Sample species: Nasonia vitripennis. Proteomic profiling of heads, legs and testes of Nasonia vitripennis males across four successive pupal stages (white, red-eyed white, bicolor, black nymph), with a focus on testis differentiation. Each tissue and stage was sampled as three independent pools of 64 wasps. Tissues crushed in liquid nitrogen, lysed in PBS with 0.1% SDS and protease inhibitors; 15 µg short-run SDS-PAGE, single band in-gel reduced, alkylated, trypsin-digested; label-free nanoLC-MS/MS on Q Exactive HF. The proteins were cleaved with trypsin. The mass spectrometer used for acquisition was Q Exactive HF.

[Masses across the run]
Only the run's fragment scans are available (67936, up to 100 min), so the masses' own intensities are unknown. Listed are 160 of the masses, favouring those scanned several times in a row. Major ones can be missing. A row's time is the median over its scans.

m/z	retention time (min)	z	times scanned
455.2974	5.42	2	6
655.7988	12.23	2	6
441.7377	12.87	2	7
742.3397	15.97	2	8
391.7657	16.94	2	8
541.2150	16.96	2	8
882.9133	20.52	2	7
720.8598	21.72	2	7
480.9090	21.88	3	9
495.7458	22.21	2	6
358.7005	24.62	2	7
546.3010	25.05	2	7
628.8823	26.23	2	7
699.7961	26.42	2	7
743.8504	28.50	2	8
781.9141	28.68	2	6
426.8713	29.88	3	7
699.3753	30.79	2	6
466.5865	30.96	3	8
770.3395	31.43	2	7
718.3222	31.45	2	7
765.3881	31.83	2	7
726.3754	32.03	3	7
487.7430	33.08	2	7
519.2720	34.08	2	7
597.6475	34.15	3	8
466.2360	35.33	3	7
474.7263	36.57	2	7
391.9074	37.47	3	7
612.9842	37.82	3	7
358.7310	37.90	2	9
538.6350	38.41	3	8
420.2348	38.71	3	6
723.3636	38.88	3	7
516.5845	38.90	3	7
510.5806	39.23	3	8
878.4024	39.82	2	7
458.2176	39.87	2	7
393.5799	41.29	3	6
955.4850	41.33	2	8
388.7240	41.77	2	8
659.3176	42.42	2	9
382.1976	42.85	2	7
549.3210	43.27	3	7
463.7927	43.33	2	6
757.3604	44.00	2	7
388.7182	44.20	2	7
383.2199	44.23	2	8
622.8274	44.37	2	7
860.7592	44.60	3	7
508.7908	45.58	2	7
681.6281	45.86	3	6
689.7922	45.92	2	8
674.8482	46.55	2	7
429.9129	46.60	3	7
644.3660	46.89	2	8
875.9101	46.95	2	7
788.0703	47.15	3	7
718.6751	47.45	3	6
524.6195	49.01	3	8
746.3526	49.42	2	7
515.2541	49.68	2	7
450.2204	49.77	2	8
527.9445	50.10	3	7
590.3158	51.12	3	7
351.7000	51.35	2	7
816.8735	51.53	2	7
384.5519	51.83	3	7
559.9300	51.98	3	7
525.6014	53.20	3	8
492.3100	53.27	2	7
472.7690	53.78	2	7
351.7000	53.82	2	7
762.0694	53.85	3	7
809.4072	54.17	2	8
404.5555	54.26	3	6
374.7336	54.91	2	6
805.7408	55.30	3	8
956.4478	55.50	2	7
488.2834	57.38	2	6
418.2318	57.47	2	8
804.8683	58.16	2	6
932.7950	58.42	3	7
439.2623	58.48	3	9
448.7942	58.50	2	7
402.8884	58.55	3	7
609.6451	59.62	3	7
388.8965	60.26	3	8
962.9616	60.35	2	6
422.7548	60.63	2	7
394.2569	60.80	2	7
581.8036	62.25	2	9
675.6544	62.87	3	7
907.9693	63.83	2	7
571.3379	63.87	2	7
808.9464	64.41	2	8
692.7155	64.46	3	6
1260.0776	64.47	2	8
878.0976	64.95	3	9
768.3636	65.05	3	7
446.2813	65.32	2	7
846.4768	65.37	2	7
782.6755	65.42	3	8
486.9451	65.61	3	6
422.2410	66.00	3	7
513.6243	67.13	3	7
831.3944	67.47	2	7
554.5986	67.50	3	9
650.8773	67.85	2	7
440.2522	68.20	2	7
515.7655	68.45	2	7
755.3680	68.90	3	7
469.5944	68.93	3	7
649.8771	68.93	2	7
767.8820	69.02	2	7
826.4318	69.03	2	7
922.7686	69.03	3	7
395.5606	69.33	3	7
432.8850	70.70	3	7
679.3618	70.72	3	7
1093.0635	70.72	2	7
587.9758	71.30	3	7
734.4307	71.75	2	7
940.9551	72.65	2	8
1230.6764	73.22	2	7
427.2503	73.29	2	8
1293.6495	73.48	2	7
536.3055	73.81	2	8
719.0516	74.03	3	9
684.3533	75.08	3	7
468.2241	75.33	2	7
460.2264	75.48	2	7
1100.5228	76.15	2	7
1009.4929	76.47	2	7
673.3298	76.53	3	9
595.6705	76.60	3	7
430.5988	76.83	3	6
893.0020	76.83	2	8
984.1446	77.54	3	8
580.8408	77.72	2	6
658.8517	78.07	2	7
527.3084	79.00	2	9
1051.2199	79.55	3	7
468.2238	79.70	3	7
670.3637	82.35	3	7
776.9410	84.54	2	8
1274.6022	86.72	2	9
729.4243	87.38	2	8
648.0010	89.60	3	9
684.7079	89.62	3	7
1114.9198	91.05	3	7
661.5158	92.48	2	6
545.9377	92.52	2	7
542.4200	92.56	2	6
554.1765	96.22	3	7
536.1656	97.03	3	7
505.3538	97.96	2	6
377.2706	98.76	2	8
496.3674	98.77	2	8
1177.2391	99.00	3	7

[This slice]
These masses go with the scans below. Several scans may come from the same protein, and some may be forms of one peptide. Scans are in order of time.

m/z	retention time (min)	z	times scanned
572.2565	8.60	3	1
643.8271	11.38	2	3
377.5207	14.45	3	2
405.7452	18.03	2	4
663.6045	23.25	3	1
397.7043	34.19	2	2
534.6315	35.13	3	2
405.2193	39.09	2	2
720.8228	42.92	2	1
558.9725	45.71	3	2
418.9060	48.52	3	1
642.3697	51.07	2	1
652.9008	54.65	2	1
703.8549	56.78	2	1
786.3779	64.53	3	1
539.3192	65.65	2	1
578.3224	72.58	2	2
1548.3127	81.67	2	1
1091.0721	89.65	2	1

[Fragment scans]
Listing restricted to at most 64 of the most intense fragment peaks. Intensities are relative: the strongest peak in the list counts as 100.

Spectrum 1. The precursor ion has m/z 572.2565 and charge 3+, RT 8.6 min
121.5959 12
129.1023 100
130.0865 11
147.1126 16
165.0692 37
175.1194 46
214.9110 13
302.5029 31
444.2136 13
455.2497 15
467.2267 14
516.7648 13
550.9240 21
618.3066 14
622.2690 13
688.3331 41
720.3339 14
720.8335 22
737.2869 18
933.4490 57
Possible identities: no reliable match

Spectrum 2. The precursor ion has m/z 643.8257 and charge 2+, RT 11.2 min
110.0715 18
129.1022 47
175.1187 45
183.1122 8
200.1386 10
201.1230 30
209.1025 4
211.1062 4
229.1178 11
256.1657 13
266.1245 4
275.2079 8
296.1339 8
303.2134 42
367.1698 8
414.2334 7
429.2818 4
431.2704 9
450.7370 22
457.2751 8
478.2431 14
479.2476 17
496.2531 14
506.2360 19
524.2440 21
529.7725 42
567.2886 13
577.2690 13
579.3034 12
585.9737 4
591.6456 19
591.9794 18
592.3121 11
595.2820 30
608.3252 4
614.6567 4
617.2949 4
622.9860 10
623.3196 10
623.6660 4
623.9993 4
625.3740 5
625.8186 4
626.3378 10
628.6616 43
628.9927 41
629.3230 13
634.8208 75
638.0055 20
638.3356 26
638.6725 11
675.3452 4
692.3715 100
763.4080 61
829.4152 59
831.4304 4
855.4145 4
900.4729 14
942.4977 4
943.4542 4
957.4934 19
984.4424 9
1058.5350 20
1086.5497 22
Possible identities:
  EVTGHAPYEKR, 0.99
Protein: 60S ribosomal protein L36 (A0A7M7GBS5)
Fragment assignments:
  692.37 y(5)
  634.82 precursor-H2O^2
  763.41 y(6)
  175.12 y(1)
  303.21 y(2)
  529.77 y(9)^2
  595.28 b(6)
  201.12 a(2)
  450.74 y(7)^2
  524.24 b(5)
  1058.54 y(9)
  957.49 y(8)
  506.24 b(5)-H2O
  110.07 immonium H
  479.25 y(8)^2
  900.47 y(7)
  496.25 a(5)
  577.27 b(6)-H2O
  567.29 a(6)
  579.30 y(10)^2
  229.12 b(2)
  984.44 b(9)
  296.13 internal TGH
  367.17 internal TGHA
  209.10 internal HA
  266.12 internal GHA
  211.11 b(2)-H2O
  675.35 y(5)-NH3

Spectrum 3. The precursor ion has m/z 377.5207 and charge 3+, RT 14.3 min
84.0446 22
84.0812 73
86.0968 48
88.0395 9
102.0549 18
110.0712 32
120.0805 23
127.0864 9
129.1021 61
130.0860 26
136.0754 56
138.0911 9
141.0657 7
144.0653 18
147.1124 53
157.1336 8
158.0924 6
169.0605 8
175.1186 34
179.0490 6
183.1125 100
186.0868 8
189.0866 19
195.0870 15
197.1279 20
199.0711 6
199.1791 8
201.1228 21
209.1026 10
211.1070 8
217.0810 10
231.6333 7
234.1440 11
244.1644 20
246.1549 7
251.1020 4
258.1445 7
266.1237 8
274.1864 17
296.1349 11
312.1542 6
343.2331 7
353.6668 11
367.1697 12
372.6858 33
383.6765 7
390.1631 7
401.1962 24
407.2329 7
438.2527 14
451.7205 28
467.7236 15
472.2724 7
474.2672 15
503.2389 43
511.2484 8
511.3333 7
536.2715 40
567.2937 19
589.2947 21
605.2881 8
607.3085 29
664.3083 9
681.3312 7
Compared with scan 2, this peptide measures about 156.10 Da lighter. Shifted by that mass, divided by the ion's charge: scan 2's y(2) to 147.11 (y(1) here), y(5) to 536.27 (y(4) here), y(6) to 607.31 (y(5) here), y(7)^2 to 372.69 (y(6)^2 here), y(8)^2 to 401.20 (y(7)^2 here).
Possible identities:
  EVTGHAPYEK, 0.99
Protein: 60S ribosomal protein L36 (A0A7M7GBS5)
Fragment assignments:
  84.08 immonium K-NH3
  129.10 y(1)-H2O
  136.08 immonium Y
  147.11 y(1)
  536.27 y(4)
  372.69 y(6)^2
  110.07 immonium H
  607.31 y(5)
  451.72 y(8)^2
  130.09 y(1)-NH3
  401.20 y(7)^2
  84.04 immonium E-H2O
  201.12 a(2)
  589.29 y(5)-H2O
  102.05 a(1)
  367.17 internal TGHA
  296.13 internal TGH
  266.12 internal GHA
  211.11 b(2)-H2O
  258.14 y(2)-H2O
  390.16 internal PYE
  312.15 b(3)-H2O

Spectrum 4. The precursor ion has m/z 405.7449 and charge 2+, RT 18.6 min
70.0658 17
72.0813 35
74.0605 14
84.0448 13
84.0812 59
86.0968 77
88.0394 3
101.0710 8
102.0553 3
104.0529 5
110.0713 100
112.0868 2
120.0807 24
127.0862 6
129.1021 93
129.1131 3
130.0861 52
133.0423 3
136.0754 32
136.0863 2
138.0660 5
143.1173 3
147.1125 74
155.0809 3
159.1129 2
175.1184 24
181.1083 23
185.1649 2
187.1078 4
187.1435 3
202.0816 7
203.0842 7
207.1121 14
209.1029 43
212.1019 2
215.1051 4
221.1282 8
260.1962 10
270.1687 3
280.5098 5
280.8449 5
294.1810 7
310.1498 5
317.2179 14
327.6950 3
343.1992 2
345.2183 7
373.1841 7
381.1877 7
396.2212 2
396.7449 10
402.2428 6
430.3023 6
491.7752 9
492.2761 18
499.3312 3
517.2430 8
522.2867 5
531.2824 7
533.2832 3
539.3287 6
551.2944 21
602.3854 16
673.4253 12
Possible identities:
  HATALGLK, 0.99
Protein: PurE domain-containing protein (100122105, A0A7M7G957)
Fragment assignments:
  110.07 immonium H
  129.10 y(1)-H2O
  86.10 immonium L/I
  147.11 y(1)
  84.08 immonium K-NH3
  130.09 y(1)-NH3
  209.10 b(2)
  181.11 a(2)
  551.29 b(6)
  602.39 y(6)
  74.06 immonium T
  317.22 y(3)
  673.43 y(7)
  260.20 y(2)
  381.19 b(4)
  430.30 y(4)
  310.15 b(3)
  533.28 b(6)-H2O
  343.20 internal TALG

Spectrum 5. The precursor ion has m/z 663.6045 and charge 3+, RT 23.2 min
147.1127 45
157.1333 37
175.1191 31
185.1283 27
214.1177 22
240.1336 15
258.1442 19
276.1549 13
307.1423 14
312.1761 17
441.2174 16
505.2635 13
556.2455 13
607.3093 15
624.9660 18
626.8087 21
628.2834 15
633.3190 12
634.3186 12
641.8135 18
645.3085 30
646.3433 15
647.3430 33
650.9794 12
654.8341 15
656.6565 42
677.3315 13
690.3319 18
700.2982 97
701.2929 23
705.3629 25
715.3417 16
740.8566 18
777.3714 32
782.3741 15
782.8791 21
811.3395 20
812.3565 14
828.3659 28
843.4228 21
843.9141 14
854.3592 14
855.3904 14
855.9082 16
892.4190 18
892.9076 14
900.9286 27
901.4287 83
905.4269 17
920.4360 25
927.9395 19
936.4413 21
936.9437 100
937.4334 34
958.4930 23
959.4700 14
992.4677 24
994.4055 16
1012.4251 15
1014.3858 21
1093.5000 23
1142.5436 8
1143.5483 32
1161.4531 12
Possible identities:
  LC[Carbamidomethyl]DNHVDC[Carbamidomethyl]FQGSDEHR, 0.99
Protein: Secreted protein (A0A7M7Q1E1)
Fragment assignments:
  700.30 y(6)
  175.12 y(1)
  828.37 y(7)
  1014.39 b(8)
  811.34 y(7)-NH3
  312.18 y(2)
  441.22 y(3)
  854.36 b(7)
  556.25 y(4)
  1161.45 b(9)

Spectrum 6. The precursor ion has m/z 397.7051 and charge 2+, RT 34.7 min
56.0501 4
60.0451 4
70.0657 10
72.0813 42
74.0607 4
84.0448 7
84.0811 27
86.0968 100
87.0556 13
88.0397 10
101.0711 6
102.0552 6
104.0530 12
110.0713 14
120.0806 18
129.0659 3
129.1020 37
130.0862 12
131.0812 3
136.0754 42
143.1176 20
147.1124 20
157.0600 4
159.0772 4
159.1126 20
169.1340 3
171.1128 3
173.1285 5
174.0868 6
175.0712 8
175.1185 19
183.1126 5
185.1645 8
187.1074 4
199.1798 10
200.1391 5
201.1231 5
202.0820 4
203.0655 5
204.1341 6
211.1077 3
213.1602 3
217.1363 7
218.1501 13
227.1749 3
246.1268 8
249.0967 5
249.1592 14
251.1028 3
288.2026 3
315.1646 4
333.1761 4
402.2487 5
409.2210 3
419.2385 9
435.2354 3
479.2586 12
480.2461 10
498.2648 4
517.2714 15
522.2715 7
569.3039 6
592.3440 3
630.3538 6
Possible identities:
  NSLFDAK, 0.99
Protein: Neuroendocrine convertase 2 (A0A7M7Q560)
Fragment assignments:
  86.10 immonium L/I
  129.10 y(1)-H2O
  84.08 immonium K-NH3
  147.11 y(1)
  120.08 immonium F
  87.06 a(1)
  218.15 y(2)
  130.09 y(1)-NH3
  88.04 immonium D
  480.25 y(4)
  174.09 a(2)
  200.14 y(2)-H2O
  201.12 y(2)-NH3
  315.16 b(3)
  333.18 y(3)
  60.05 immonium S
  202.08 b(2)

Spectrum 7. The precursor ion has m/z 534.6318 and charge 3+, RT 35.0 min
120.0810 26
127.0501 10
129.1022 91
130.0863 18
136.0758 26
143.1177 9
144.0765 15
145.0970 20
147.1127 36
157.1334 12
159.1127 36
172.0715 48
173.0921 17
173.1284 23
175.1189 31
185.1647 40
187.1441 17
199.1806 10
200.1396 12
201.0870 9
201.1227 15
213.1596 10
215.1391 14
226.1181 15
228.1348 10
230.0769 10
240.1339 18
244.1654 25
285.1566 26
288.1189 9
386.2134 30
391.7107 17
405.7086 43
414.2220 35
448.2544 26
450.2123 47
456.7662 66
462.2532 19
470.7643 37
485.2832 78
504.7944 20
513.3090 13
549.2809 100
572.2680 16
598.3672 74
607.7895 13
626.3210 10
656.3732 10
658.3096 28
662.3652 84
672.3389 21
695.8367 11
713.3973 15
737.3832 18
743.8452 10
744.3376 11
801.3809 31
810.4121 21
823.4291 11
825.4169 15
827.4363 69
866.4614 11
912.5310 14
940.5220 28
Possible identities:
  KREELGNILVQM[Oxidation]R, 0.99
Protein: 60S ribosomal protein L36 (A0A7M7GBS5)
Fragment assignments:
  549.28 y(4)
  662.37 y(5)
  485.28 y(4)-CH4SO
  598.37 y(5)-CH4SO
  827.44 b(7)
  450.21 y(3)
  405.71 b(7)-NH3^2
  470.76 b(8)^2
  414.22 b(7)^2
  175.12 y(1)
  386.21 y(3)-CH4SO
  940.52 b(8)
  810.41 b(7)-NH3
  462.25 b(8)-NH3^2
  713.40 b(6)
  912.53 a(8)
  656.37 b(5)
Likely co-fragmented peptide: NGITADNIESM[Oxidation]YKK/3 at m/z 533.93, with y(1) 147.11, b(2) 172.07, b(3) 285.16, b(6) 572.27, y(5) 672.34, y(6) 801.38

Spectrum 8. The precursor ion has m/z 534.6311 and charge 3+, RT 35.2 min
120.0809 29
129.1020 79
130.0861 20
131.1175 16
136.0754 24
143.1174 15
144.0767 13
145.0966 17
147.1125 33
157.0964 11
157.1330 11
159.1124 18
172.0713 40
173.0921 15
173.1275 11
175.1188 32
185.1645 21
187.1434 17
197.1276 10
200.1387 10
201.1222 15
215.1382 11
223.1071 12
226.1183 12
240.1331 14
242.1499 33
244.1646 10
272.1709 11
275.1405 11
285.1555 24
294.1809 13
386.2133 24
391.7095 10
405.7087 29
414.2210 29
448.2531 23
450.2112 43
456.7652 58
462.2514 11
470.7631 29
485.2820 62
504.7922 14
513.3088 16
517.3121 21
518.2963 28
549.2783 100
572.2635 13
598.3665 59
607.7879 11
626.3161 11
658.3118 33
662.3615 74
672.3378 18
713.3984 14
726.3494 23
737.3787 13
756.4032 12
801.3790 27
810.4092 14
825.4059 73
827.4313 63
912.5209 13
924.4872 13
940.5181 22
The same precursor as scan 7 and at about the same time. Recurring here: scan 7's b(7), b(7)^2, b(8), b(8)^2, y(1), y(3), y(4) and y(5).
Possible identities:
  KREELGNILVQM[Oxidation]R, 0.99
Protein: 60S ribosomal protein L36 (A0A7M7GBS5)
Fragment assignments:
  549.28 y(4)
  662.36 y(5)
  827.43 b(7)
  485.28 y(4)-CH4SO
  598.37 y(5)-CH4SO
  450.21 y(3)
  175.12 y(1)
  470.76 b(8)^2
  405.71 b(7)-NH3^2
  414.22 b(7)^2
  518.30 b(9)-H2O^2
  386.21 y(3)-CH4SO
  940.52 b(8)
  810.41 b(7)-NH3
  713.40 b(6)
  912.52 a(8)
  462.25 b(8)-NH3^2
  275.14 y(4)^2
Likely co-fragmented peptide: NGITADNIESM[Oxidation]YKK/3 at m/z 533.93, with y(1) 147.11, b(2) 172.07, b(3) 285.16, b(6) 572.26, y(5) 672.34, y(6) 801.38

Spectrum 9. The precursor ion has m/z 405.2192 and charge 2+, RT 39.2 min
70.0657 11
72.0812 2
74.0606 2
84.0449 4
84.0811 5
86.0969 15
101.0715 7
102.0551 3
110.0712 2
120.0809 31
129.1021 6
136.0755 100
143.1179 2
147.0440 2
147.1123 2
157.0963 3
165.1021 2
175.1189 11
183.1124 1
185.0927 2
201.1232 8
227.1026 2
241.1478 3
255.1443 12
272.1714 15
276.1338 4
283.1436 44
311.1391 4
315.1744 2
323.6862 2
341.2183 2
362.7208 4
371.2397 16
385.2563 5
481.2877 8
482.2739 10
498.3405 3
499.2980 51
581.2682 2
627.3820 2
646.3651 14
Possible identities: unidentified

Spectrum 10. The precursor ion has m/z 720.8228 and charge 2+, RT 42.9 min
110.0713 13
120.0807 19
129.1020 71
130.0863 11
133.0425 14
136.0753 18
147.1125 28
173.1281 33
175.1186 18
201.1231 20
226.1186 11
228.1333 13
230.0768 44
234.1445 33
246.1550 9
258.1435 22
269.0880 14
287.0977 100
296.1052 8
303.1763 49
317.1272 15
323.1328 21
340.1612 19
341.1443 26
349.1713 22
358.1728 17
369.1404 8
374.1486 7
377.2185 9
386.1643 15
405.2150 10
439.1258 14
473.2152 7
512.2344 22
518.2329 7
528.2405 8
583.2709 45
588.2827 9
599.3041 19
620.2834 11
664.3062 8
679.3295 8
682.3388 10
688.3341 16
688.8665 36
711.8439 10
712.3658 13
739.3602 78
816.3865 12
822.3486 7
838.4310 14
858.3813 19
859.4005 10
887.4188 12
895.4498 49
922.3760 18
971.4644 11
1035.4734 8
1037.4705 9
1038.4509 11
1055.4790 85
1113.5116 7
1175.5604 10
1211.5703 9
Possible identities:
  DNGVC[Carbamidomethyl]GVGVAYDSK, 0.99
Protein: Neuroendocrine convertase 2 (A0A7M7Q560)
Fragment assignments:
  287.10 b(3)
  1055.48 y(10)
  739.36 y(7)
  129.10 y(1)-H2O
  895.45 y(9)
  583.27 y(5)
  230.08 b(2)
  234.14 y(2)
  147.11 y(1)
  512.23 y(4)
  349.17 y(3)
  858.38 b(9)
  136.08 immonium Y
  358.17 a(4)
  386.16 b(4)
  317.13 internal GVC[Carbamidomethyl]
  838.43 y(8)
  269.09 b(3)-H2O
  133.04 immonium C(cam)
  228.13 internal GVA
  130.09 y(1)-NH3
  1038.45 y(10)-NH3
  682.34 y(6)
  1211.57 y(12)
  1037.47 y(10)-H2O
  528.24 y(10)^2
  369.14 b(4)-NH3
  374.15 internal GVC[Carbamidomethyl]G

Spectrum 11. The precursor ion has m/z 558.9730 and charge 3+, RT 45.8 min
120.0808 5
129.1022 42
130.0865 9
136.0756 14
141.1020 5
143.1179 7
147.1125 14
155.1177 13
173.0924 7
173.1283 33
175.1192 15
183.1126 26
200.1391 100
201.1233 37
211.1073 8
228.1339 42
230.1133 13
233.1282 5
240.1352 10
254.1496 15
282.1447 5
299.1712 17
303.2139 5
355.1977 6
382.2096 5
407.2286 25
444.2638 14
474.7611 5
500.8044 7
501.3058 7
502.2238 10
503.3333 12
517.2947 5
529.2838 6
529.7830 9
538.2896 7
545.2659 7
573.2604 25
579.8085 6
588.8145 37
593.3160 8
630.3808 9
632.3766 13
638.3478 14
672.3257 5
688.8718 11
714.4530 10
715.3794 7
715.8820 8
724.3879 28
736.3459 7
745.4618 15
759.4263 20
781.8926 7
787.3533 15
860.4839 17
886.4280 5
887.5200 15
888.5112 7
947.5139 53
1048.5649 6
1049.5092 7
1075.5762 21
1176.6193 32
Possible identities:
  NLATVTQSDLETVKR, 0.99
Protein: PurE domain-containing protein (100122105, A0A7M7G957)
Fragment assignments:
  200.14 a(2)
  947.51 y(8)
  228.13 b(2)
  201.12 internal TV
  588.81 y(10)^2
  173.13 internal TV-CO
  1176.62 y(10)
  724.39 y(13)^2
  183.11 internal TV-H2O
  1075.58 y(9)
  299.17 b(3)
  860.48 y(7)
  745.46 y(6)
  175.12 y(1)
  638.35 y(11)^2
  230.11 internal TQ
  632.38 y(5)
  503.33 y(4)
  688.87 y(12)^2
  529.78 y(9)-NH3^2
  715.88 y(13)-NH3^2
  211.11 b(2)-NH3
  715.38 y(13)-H2O^2
  538.29 y(9)^2
  173.09 internal AT
  579.81 y(10)-H2O^2
  529.28 y(9)-H2O^2
  282.14 b(3)-NH3
  382.21 b(4)-H2O
  303.21 y(2)

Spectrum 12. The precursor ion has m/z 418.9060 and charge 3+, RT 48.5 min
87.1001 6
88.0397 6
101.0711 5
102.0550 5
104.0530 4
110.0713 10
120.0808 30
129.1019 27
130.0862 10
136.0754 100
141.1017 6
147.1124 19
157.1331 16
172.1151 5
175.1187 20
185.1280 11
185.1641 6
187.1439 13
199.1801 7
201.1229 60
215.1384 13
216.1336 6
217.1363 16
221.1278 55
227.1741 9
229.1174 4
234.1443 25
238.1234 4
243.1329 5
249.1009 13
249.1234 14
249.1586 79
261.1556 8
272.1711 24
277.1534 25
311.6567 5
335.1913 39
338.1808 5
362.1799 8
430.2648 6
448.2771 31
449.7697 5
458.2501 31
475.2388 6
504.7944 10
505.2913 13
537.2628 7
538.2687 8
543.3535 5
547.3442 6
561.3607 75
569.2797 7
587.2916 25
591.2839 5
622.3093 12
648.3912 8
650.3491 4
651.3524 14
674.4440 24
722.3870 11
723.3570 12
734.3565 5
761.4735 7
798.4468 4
Possible identities:
  DIQHLTVLTSK, 0.99
Protein: Neuroendocrine convertase 2 (A0A7M7Q560)
Fragment assignments:
  201.12 a(2)
  335.19 y(3)
  448.28 y(4)
  129.10 y(1)-H2O
  234.14 y(2)
  147.11 y(1)
  505.29 y(9)-NH3^2
  504.79 y(9)-H2O^2
  110.07 immonium H
  130.09 y(1)-NH3
  648.39 y(6)
  761.47 y(7)
  216.13 y(2)-H2O
  430.26 y(4)-H2O
  88.04 a(1)
  547.34 y(5)
  101.07 immonium Q
  449.77 y(8)^2
  229.12 b(2)

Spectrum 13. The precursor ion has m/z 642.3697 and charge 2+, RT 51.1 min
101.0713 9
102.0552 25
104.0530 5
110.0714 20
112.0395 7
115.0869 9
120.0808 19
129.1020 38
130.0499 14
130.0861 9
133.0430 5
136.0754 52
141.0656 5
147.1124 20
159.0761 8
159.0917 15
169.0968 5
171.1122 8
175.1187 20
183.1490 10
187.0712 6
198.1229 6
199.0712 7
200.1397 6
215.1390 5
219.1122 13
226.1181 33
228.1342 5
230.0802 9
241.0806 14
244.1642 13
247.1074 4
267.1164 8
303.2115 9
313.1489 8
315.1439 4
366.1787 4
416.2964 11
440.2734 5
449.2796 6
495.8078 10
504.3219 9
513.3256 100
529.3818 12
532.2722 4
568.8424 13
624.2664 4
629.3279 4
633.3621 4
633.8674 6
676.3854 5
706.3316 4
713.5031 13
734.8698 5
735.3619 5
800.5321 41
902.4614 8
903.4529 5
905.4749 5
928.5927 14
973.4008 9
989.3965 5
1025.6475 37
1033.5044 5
Possible identities:
  [Acetyl]-SEPQSALLLRK, 0.99
Protein: E2 ubiquitin-conjugating enzyme (100120247, A0A7M7G8N2)
Fragment assignments:
  513.33 y(9)^2
  800.53 y(7)
  129.10 y(1)-H2O
  1025.65 y(9)
  226.12 internal PQ
  102.06 a(1)
  147.11 y(1)
  130.05 b(1)
  241.08 b(2)-H2O
  928.59 y(8)
  713.50 y(6)
  568.84 y(10)-H2O^2
  529.38 y(4)
  416.30 y(3)
  303.21 y(2)
  504.32 y(9)-H2O^2
  130.09 y(1)-NH3
  101.07 immonium Q
  313.15 internal PQS
  159.08 internal SA
  198.12 internal PQ-CO
  633.87 precursor-H2O^2 iso1
  141.07 internal SA-H2O
  624.27 b(6)-H2O
  633.36 precursor-H2O^2

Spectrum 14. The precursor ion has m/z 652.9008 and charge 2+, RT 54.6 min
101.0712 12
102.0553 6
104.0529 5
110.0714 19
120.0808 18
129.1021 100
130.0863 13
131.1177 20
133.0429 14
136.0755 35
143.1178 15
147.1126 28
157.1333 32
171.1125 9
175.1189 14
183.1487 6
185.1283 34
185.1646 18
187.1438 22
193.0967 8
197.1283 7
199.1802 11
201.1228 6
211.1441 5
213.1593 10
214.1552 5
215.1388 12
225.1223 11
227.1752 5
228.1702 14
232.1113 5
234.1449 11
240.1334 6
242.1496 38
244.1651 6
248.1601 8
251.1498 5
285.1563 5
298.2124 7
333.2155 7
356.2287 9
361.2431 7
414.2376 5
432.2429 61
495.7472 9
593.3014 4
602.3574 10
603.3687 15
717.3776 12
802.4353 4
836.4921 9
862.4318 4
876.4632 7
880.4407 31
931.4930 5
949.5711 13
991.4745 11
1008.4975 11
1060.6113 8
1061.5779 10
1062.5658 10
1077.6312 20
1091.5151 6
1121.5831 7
Possible identities:
  VKQLTNFITLK, 0.99
Protein: PurE domain-containing protein (100122105, A0A7M7G957)
Fragment assignments:
  129.10 y(1)-H2O
  147.11 y(1)
  1077.63 y(9)
  120.08 immonium F
  603.37 y(10)^2
  228.17 b(2)
  949.57 y(8)
  130.09 y(1)-NH3
  101.07 immonium Q
  356.23 b(3)
  836.49 y(7)
  1060.61 y(9)-NH3
  361.24 y(3)
  211.14 b(2)-NH3
Likely co-fragmented peptide: AIIQYDGIPSTK/2 at m/z 653.36, with b(2) 185.13, y(2) 248.16, b(3) 298.21, y(4) 432.24, y(7) 717.38, y(8) 880.44, y(9) 1008.50, y(10) 1121.58

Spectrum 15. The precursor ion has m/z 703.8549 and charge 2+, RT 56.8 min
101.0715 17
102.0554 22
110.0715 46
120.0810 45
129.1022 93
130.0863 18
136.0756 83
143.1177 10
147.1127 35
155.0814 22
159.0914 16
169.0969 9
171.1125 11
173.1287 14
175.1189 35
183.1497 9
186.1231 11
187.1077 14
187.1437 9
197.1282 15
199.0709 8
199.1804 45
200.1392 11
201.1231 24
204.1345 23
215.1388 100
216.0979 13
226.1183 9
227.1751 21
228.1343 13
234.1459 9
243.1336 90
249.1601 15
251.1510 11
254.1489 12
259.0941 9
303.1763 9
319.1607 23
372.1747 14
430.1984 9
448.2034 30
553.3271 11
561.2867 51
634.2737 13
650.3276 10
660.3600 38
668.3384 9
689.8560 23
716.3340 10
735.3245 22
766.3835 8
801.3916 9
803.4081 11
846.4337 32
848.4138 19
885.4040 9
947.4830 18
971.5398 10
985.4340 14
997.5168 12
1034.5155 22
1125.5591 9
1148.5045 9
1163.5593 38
Possible identities:
  [Acetyl]-MAKSVLGSDTMPK, 0.85
  MAK[Acetyl]SVLGSDTMPK, 0.05
The doubt is over which residue is modified.
Protein: Coiled-coil domain-containing protein (100122123, A0A7M7G6A9)
Fragment assignments, assuming the first:
  129.10 y(1)-H2O
  147.11 y(1)
  735.32 y(7)
  1034.52 y(10)
  848.41 y(8)
  130.09 y(1)-NH3
  947.48 y(9)

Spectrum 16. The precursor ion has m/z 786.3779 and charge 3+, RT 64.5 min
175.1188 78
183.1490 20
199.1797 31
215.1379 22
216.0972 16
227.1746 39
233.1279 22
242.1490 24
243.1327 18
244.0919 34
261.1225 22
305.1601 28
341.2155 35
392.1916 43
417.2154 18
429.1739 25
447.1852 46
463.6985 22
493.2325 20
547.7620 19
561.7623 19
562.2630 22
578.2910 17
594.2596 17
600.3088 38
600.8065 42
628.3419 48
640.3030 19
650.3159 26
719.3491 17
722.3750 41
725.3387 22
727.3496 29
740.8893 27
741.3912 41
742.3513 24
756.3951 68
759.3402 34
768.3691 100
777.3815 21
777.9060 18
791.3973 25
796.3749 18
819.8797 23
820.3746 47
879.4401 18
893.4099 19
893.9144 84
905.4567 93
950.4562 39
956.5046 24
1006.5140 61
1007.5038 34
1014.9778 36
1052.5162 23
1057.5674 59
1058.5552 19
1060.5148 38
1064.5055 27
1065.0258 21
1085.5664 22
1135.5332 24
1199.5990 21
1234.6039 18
Possible identities: no peptide assigned

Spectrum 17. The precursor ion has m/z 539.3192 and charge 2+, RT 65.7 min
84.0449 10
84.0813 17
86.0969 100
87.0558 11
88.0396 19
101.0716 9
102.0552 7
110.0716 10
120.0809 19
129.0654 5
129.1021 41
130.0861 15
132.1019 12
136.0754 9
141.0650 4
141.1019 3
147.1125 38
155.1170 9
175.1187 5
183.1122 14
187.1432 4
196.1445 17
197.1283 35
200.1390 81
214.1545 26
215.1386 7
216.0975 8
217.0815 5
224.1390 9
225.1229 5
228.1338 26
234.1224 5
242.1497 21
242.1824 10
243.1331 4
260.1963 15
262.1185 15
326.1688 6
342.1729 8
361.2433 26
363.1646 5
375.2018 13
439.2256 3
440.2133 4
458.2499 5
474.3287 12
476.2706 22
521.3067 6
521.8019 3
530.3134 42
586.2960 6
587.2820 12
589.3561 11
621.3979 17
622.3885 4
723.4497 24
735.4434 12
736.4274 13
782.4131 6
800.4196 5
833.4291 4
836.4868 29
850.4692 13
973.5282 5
Against scan 14, the neutral mass is about 227.16 Da lighter. Shared peaks include that scan's y(1), y(3) and y(7).
Possible identities:
  QLTNFITLK, 0.99
Protein: PurE domain-containing protein (100122105, A0A7M7G957)
Fragment assignments:
  86.10 immonium L/I
  530.31 precursor-H2O^2
  129.10 y(1)-H2O
  147.11 y(1)
  197.13 internal LT-H2O
  836.49 y(7)
  361.24 y(3)
  214.15 a(2)
  242.15 b(2)
  120.08 immonium F
  84.08 immonium K-NH3
  621.40 y(5)
  260.20 y(2)
  262.12 internal NF
  130.09 y(1)-NH3
  375.20 internal NFI
  587.28 b(5)-NH3
  474.33 y(4)
  735.44 y(6)
  87.06 immonium N
  84.04 immonium Q-NH3
  101.07 a(1)
  224.14 b(2)-H2O
  216.10 internal TN
  215.14 internal LT
  586.30 b(5)-H2O
  326.17 b(3)-NH3
  225.12 b(2)-NH3
  363.16 internal TNF
  234.12 internal NF-CO
  440.21 b(4)-NH3
  187.14 internal LT-CO
  439.23 b(4)-H2O
Likely co-fragmented peptide: NLNFIKSEL/2 at m/z 539.30, with y(1) 132.10, b(2) 228.13, y(4) 476.27, y(5) 589.36, y(6) 736.43, y(7) 850.47

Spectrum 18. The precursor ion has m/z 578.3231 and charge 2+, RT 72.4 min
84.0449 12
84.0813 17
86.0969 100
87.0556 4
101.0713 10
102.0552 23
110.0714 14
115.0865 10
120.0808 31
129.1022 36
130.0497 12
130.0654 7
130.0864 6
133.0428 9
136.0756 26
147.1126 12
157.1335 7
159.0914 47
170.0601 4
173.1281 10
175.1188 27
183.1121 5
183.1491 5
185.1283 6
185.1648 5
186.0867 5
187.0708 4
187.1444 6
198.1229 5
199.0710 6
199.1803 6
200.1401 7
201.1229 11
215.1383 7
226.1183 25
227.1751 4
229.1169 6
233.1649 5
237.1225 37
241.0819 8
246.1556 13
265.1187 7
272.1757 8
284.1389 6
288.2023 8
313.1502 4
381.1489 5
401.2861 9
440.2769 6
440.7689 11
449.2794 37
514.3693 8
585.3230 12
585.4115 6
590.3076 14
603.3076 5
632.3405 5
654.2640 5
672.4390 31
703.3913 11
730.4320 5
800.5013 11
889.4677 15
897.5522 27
Against scan 13, this peptide measures about 128.09 Da lighter. Shared peaks include that scan's b(1). Moved by the same mass: scan 13's y(2) to 175.12 (y(1) here), y(3) to 288.20 (y(2) here), y(4) to 401.29 (y(3) here), y(6) to 585.41 (y(5) here), y(7) to 672.44 (y(6) here).
Possible identities:
  [Acetyl]-SEPQSALLLR, 0.99
Protein: E2 ubiquitin-conjugating enzyme (100120247, A0A7M7G8N2)
Fragment assignments:
  86.10 immonium L/I
  449.28 y(8)^2
  672.44 y(6)
  897.55 y(8)
  175.12 y(1)
  102.06 a(1)
  130.05 b(1)
  84.04 immonium E-H2O
  800.50 y(7)
  440.77 y(8)-NH3^2
  101.07 immonium Q
  401.29 y(3)
  514.37 y(4)
  288.20 y(2)
  241.08 b(2)-H2O
  440.28 y(8)-H2O^2
  585.41 y(5)
  313.15 internal PQS

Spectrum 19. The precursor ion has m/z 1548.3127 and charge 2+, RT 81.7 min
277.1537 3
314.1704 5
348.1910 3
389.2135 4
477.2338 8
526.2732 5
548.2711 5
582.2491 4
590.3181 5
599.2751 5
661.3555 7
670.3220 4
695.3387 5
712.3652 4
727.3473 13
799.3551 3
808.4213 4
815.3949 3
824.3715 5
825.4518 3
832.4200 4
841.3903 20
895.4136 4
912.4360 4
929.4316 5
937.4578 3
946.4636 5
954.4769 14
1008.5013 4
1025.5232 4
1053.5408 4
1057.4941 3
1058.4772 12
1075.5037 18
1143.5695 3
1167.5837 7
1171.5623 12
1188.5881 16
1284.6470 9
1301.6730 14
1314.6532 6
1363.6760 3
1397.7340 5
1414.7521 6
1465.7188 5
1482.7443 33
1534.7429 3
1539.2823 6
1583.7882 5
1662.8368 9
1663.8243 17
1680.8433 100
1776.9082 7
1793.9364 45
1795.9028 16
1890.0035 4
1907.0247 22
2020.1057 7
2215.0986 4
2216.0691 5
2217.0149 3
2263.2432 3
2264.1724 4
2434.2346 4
Possible identities: no reliable match

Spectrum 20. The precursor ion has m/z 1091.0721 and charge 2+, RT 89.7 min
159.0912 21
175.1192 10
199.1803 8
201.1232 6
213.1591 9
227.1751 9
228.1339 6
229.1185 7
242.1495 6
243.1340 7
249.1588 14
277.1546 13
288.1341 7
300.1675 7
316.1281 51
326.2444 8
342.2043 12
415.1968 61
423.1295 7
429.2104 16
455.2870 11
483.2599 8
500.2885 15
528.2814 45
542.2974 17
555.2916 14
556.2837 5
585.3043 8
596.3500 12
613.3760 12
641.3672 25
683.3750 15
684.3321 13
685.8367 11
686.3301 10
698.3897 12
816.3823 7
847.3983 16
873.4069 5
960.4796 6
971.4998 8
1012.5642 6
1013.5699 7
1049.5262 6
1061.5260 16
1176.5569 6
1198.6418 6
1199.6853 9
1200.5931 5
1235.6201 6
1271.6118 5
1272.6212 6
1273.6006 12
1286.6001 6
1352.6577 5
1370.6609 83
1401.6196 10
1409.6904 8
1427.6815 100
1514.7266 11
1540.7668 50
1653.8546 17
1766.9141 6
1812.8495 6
Possible identities:
  WEVLIIGPPDTLYEGGFFK, 0.99
Protein: E2 ubiquitin-conjugating enzyme (100120247, A0A7M7G8N2)
Fragment assignments:
  1427.68 y(13)
  1370.66 y(12)
  415.20 b(3)
  316.13 b(2)
  1540.77 y(14)
  528.28 b(4)
  641.37 b(5)
  159.09 immonium W
  1653.85 y(15)
  1061.53 y(9)
  847.40 y(7)
  500.29 a(4)
  555.29 y(5)
  684.33 y(6)
  277.15 y(2)-NH3
  342.20 internal EVL
  1273.60 y(11)
  455.29 internal EVLI
  685.84 y(12)^2
  213.16 internal VL
  227.18 internal LI
  199.18 internal LI-CO
  326.24 internal VLI
  288.13 a(2)
  229.12 internal EV
  201.12 internal EV-CO
  960.48 y(8)
  1176.56 y(10)
  1352.66 y(12)-H2O

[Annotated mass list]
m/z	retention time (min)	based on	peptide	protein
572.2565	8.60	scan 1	not assigned	-
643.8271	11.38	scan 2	EVTGHAPYEKR	60S ribosomal protein L36 (A0A7M7GBS5)
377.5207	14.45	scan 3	EVTGHAPYEK	60S ribosomal protein L36 (A0A7M7GBS5)
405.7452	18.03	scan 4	HATALGLK	PurE domain-containing protein (A0A7M7G957)
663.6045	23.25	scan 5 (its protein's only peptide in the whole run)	LC[Carbamidomethyl]DNHVDC[Carbamidomethyl]FQGSDEHR	Secreted protein (A0A7M7Q1E1) (rests on one peptide)
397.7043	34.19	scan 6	NSLFDAK	Neuroendocrine convertase 2 (A0A7M7Q560)
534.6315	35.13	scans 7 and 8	KREELGNILVQM[Oxidation]R	60S ribosomal protein L36 (A0A7M7GBS5)
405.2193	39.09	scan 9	not assigned	-
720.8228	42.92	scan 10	DNGVC[Carbamidomethyl]GVGVAYDSK	Neuroendocrine convertase 2 (A0A7M7Q560)
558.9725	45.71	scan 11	NLATVTQSDLETVKR	PurE domain-containing protein (A0A7M7G957)
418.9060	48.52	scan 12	DIQHLTVLTSK	Neuroendocrine convertase 2 (A0A7M7Q560)
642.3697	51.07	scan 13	[Acetyl]-SEPQSALLLRK	E2 ubiquitin-conjugating enzyme (A0A7M7G8N2)
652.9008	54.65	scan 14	VKQLTNFITLK	PurE domain-containing protein (A0A7M7G957)
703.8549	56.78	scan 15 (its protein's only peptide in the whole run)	[Acetyl]-MAKSVLGSDTMPK (site uncertain)	Coiled-coil domain-containing protein (A0A7M7G6A9) (rests on one peptide)
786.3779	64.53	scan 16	not assigned	-
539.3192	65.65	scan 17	QLTNFITLK	PurE domain-containing protein (A0A7M7G957)
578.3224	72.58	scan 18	[Acetyl]-SEPQSALLLR	E2 ubiquitin-conjugating enzyme (A0A7M7G8N2)
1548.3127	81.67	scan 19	not assigned	-
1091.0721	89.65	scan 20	WEVLIIGPPDTLYEGGFFK	E2 ubiquitin-conjugating enzyme (A0A7M7G8N2)

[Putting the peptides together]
- Scans 2, 3, 7 and 8: 3 peptides of 60S ribosomal protein L36 (A0A7M7GBS5). These scans cover residues 78-88 and 118-130 of its 137 residues.
- Scans 4, 11, 14 and 17: 4 peptides of PurE domain-containing protein (100122105, A0A7M7G957). These scans cover residues 229-243, 282-289 and 399-409 of its 421 residues.
- Scans 6, 10 and 12: 3 peptides of Neuroendocrine convertase 2 (A0A7M7Q560). These scans cover residues 277-290, 463-473 and 475-481 of its 682 residues.
- Scans 13, 18 and 20: 3 peptides of E2 ubiquitin-conjugating enzyme (100120247, A0A7M7G8N2). These scans cover residues 2-12 and 38-56 of its 168 residues.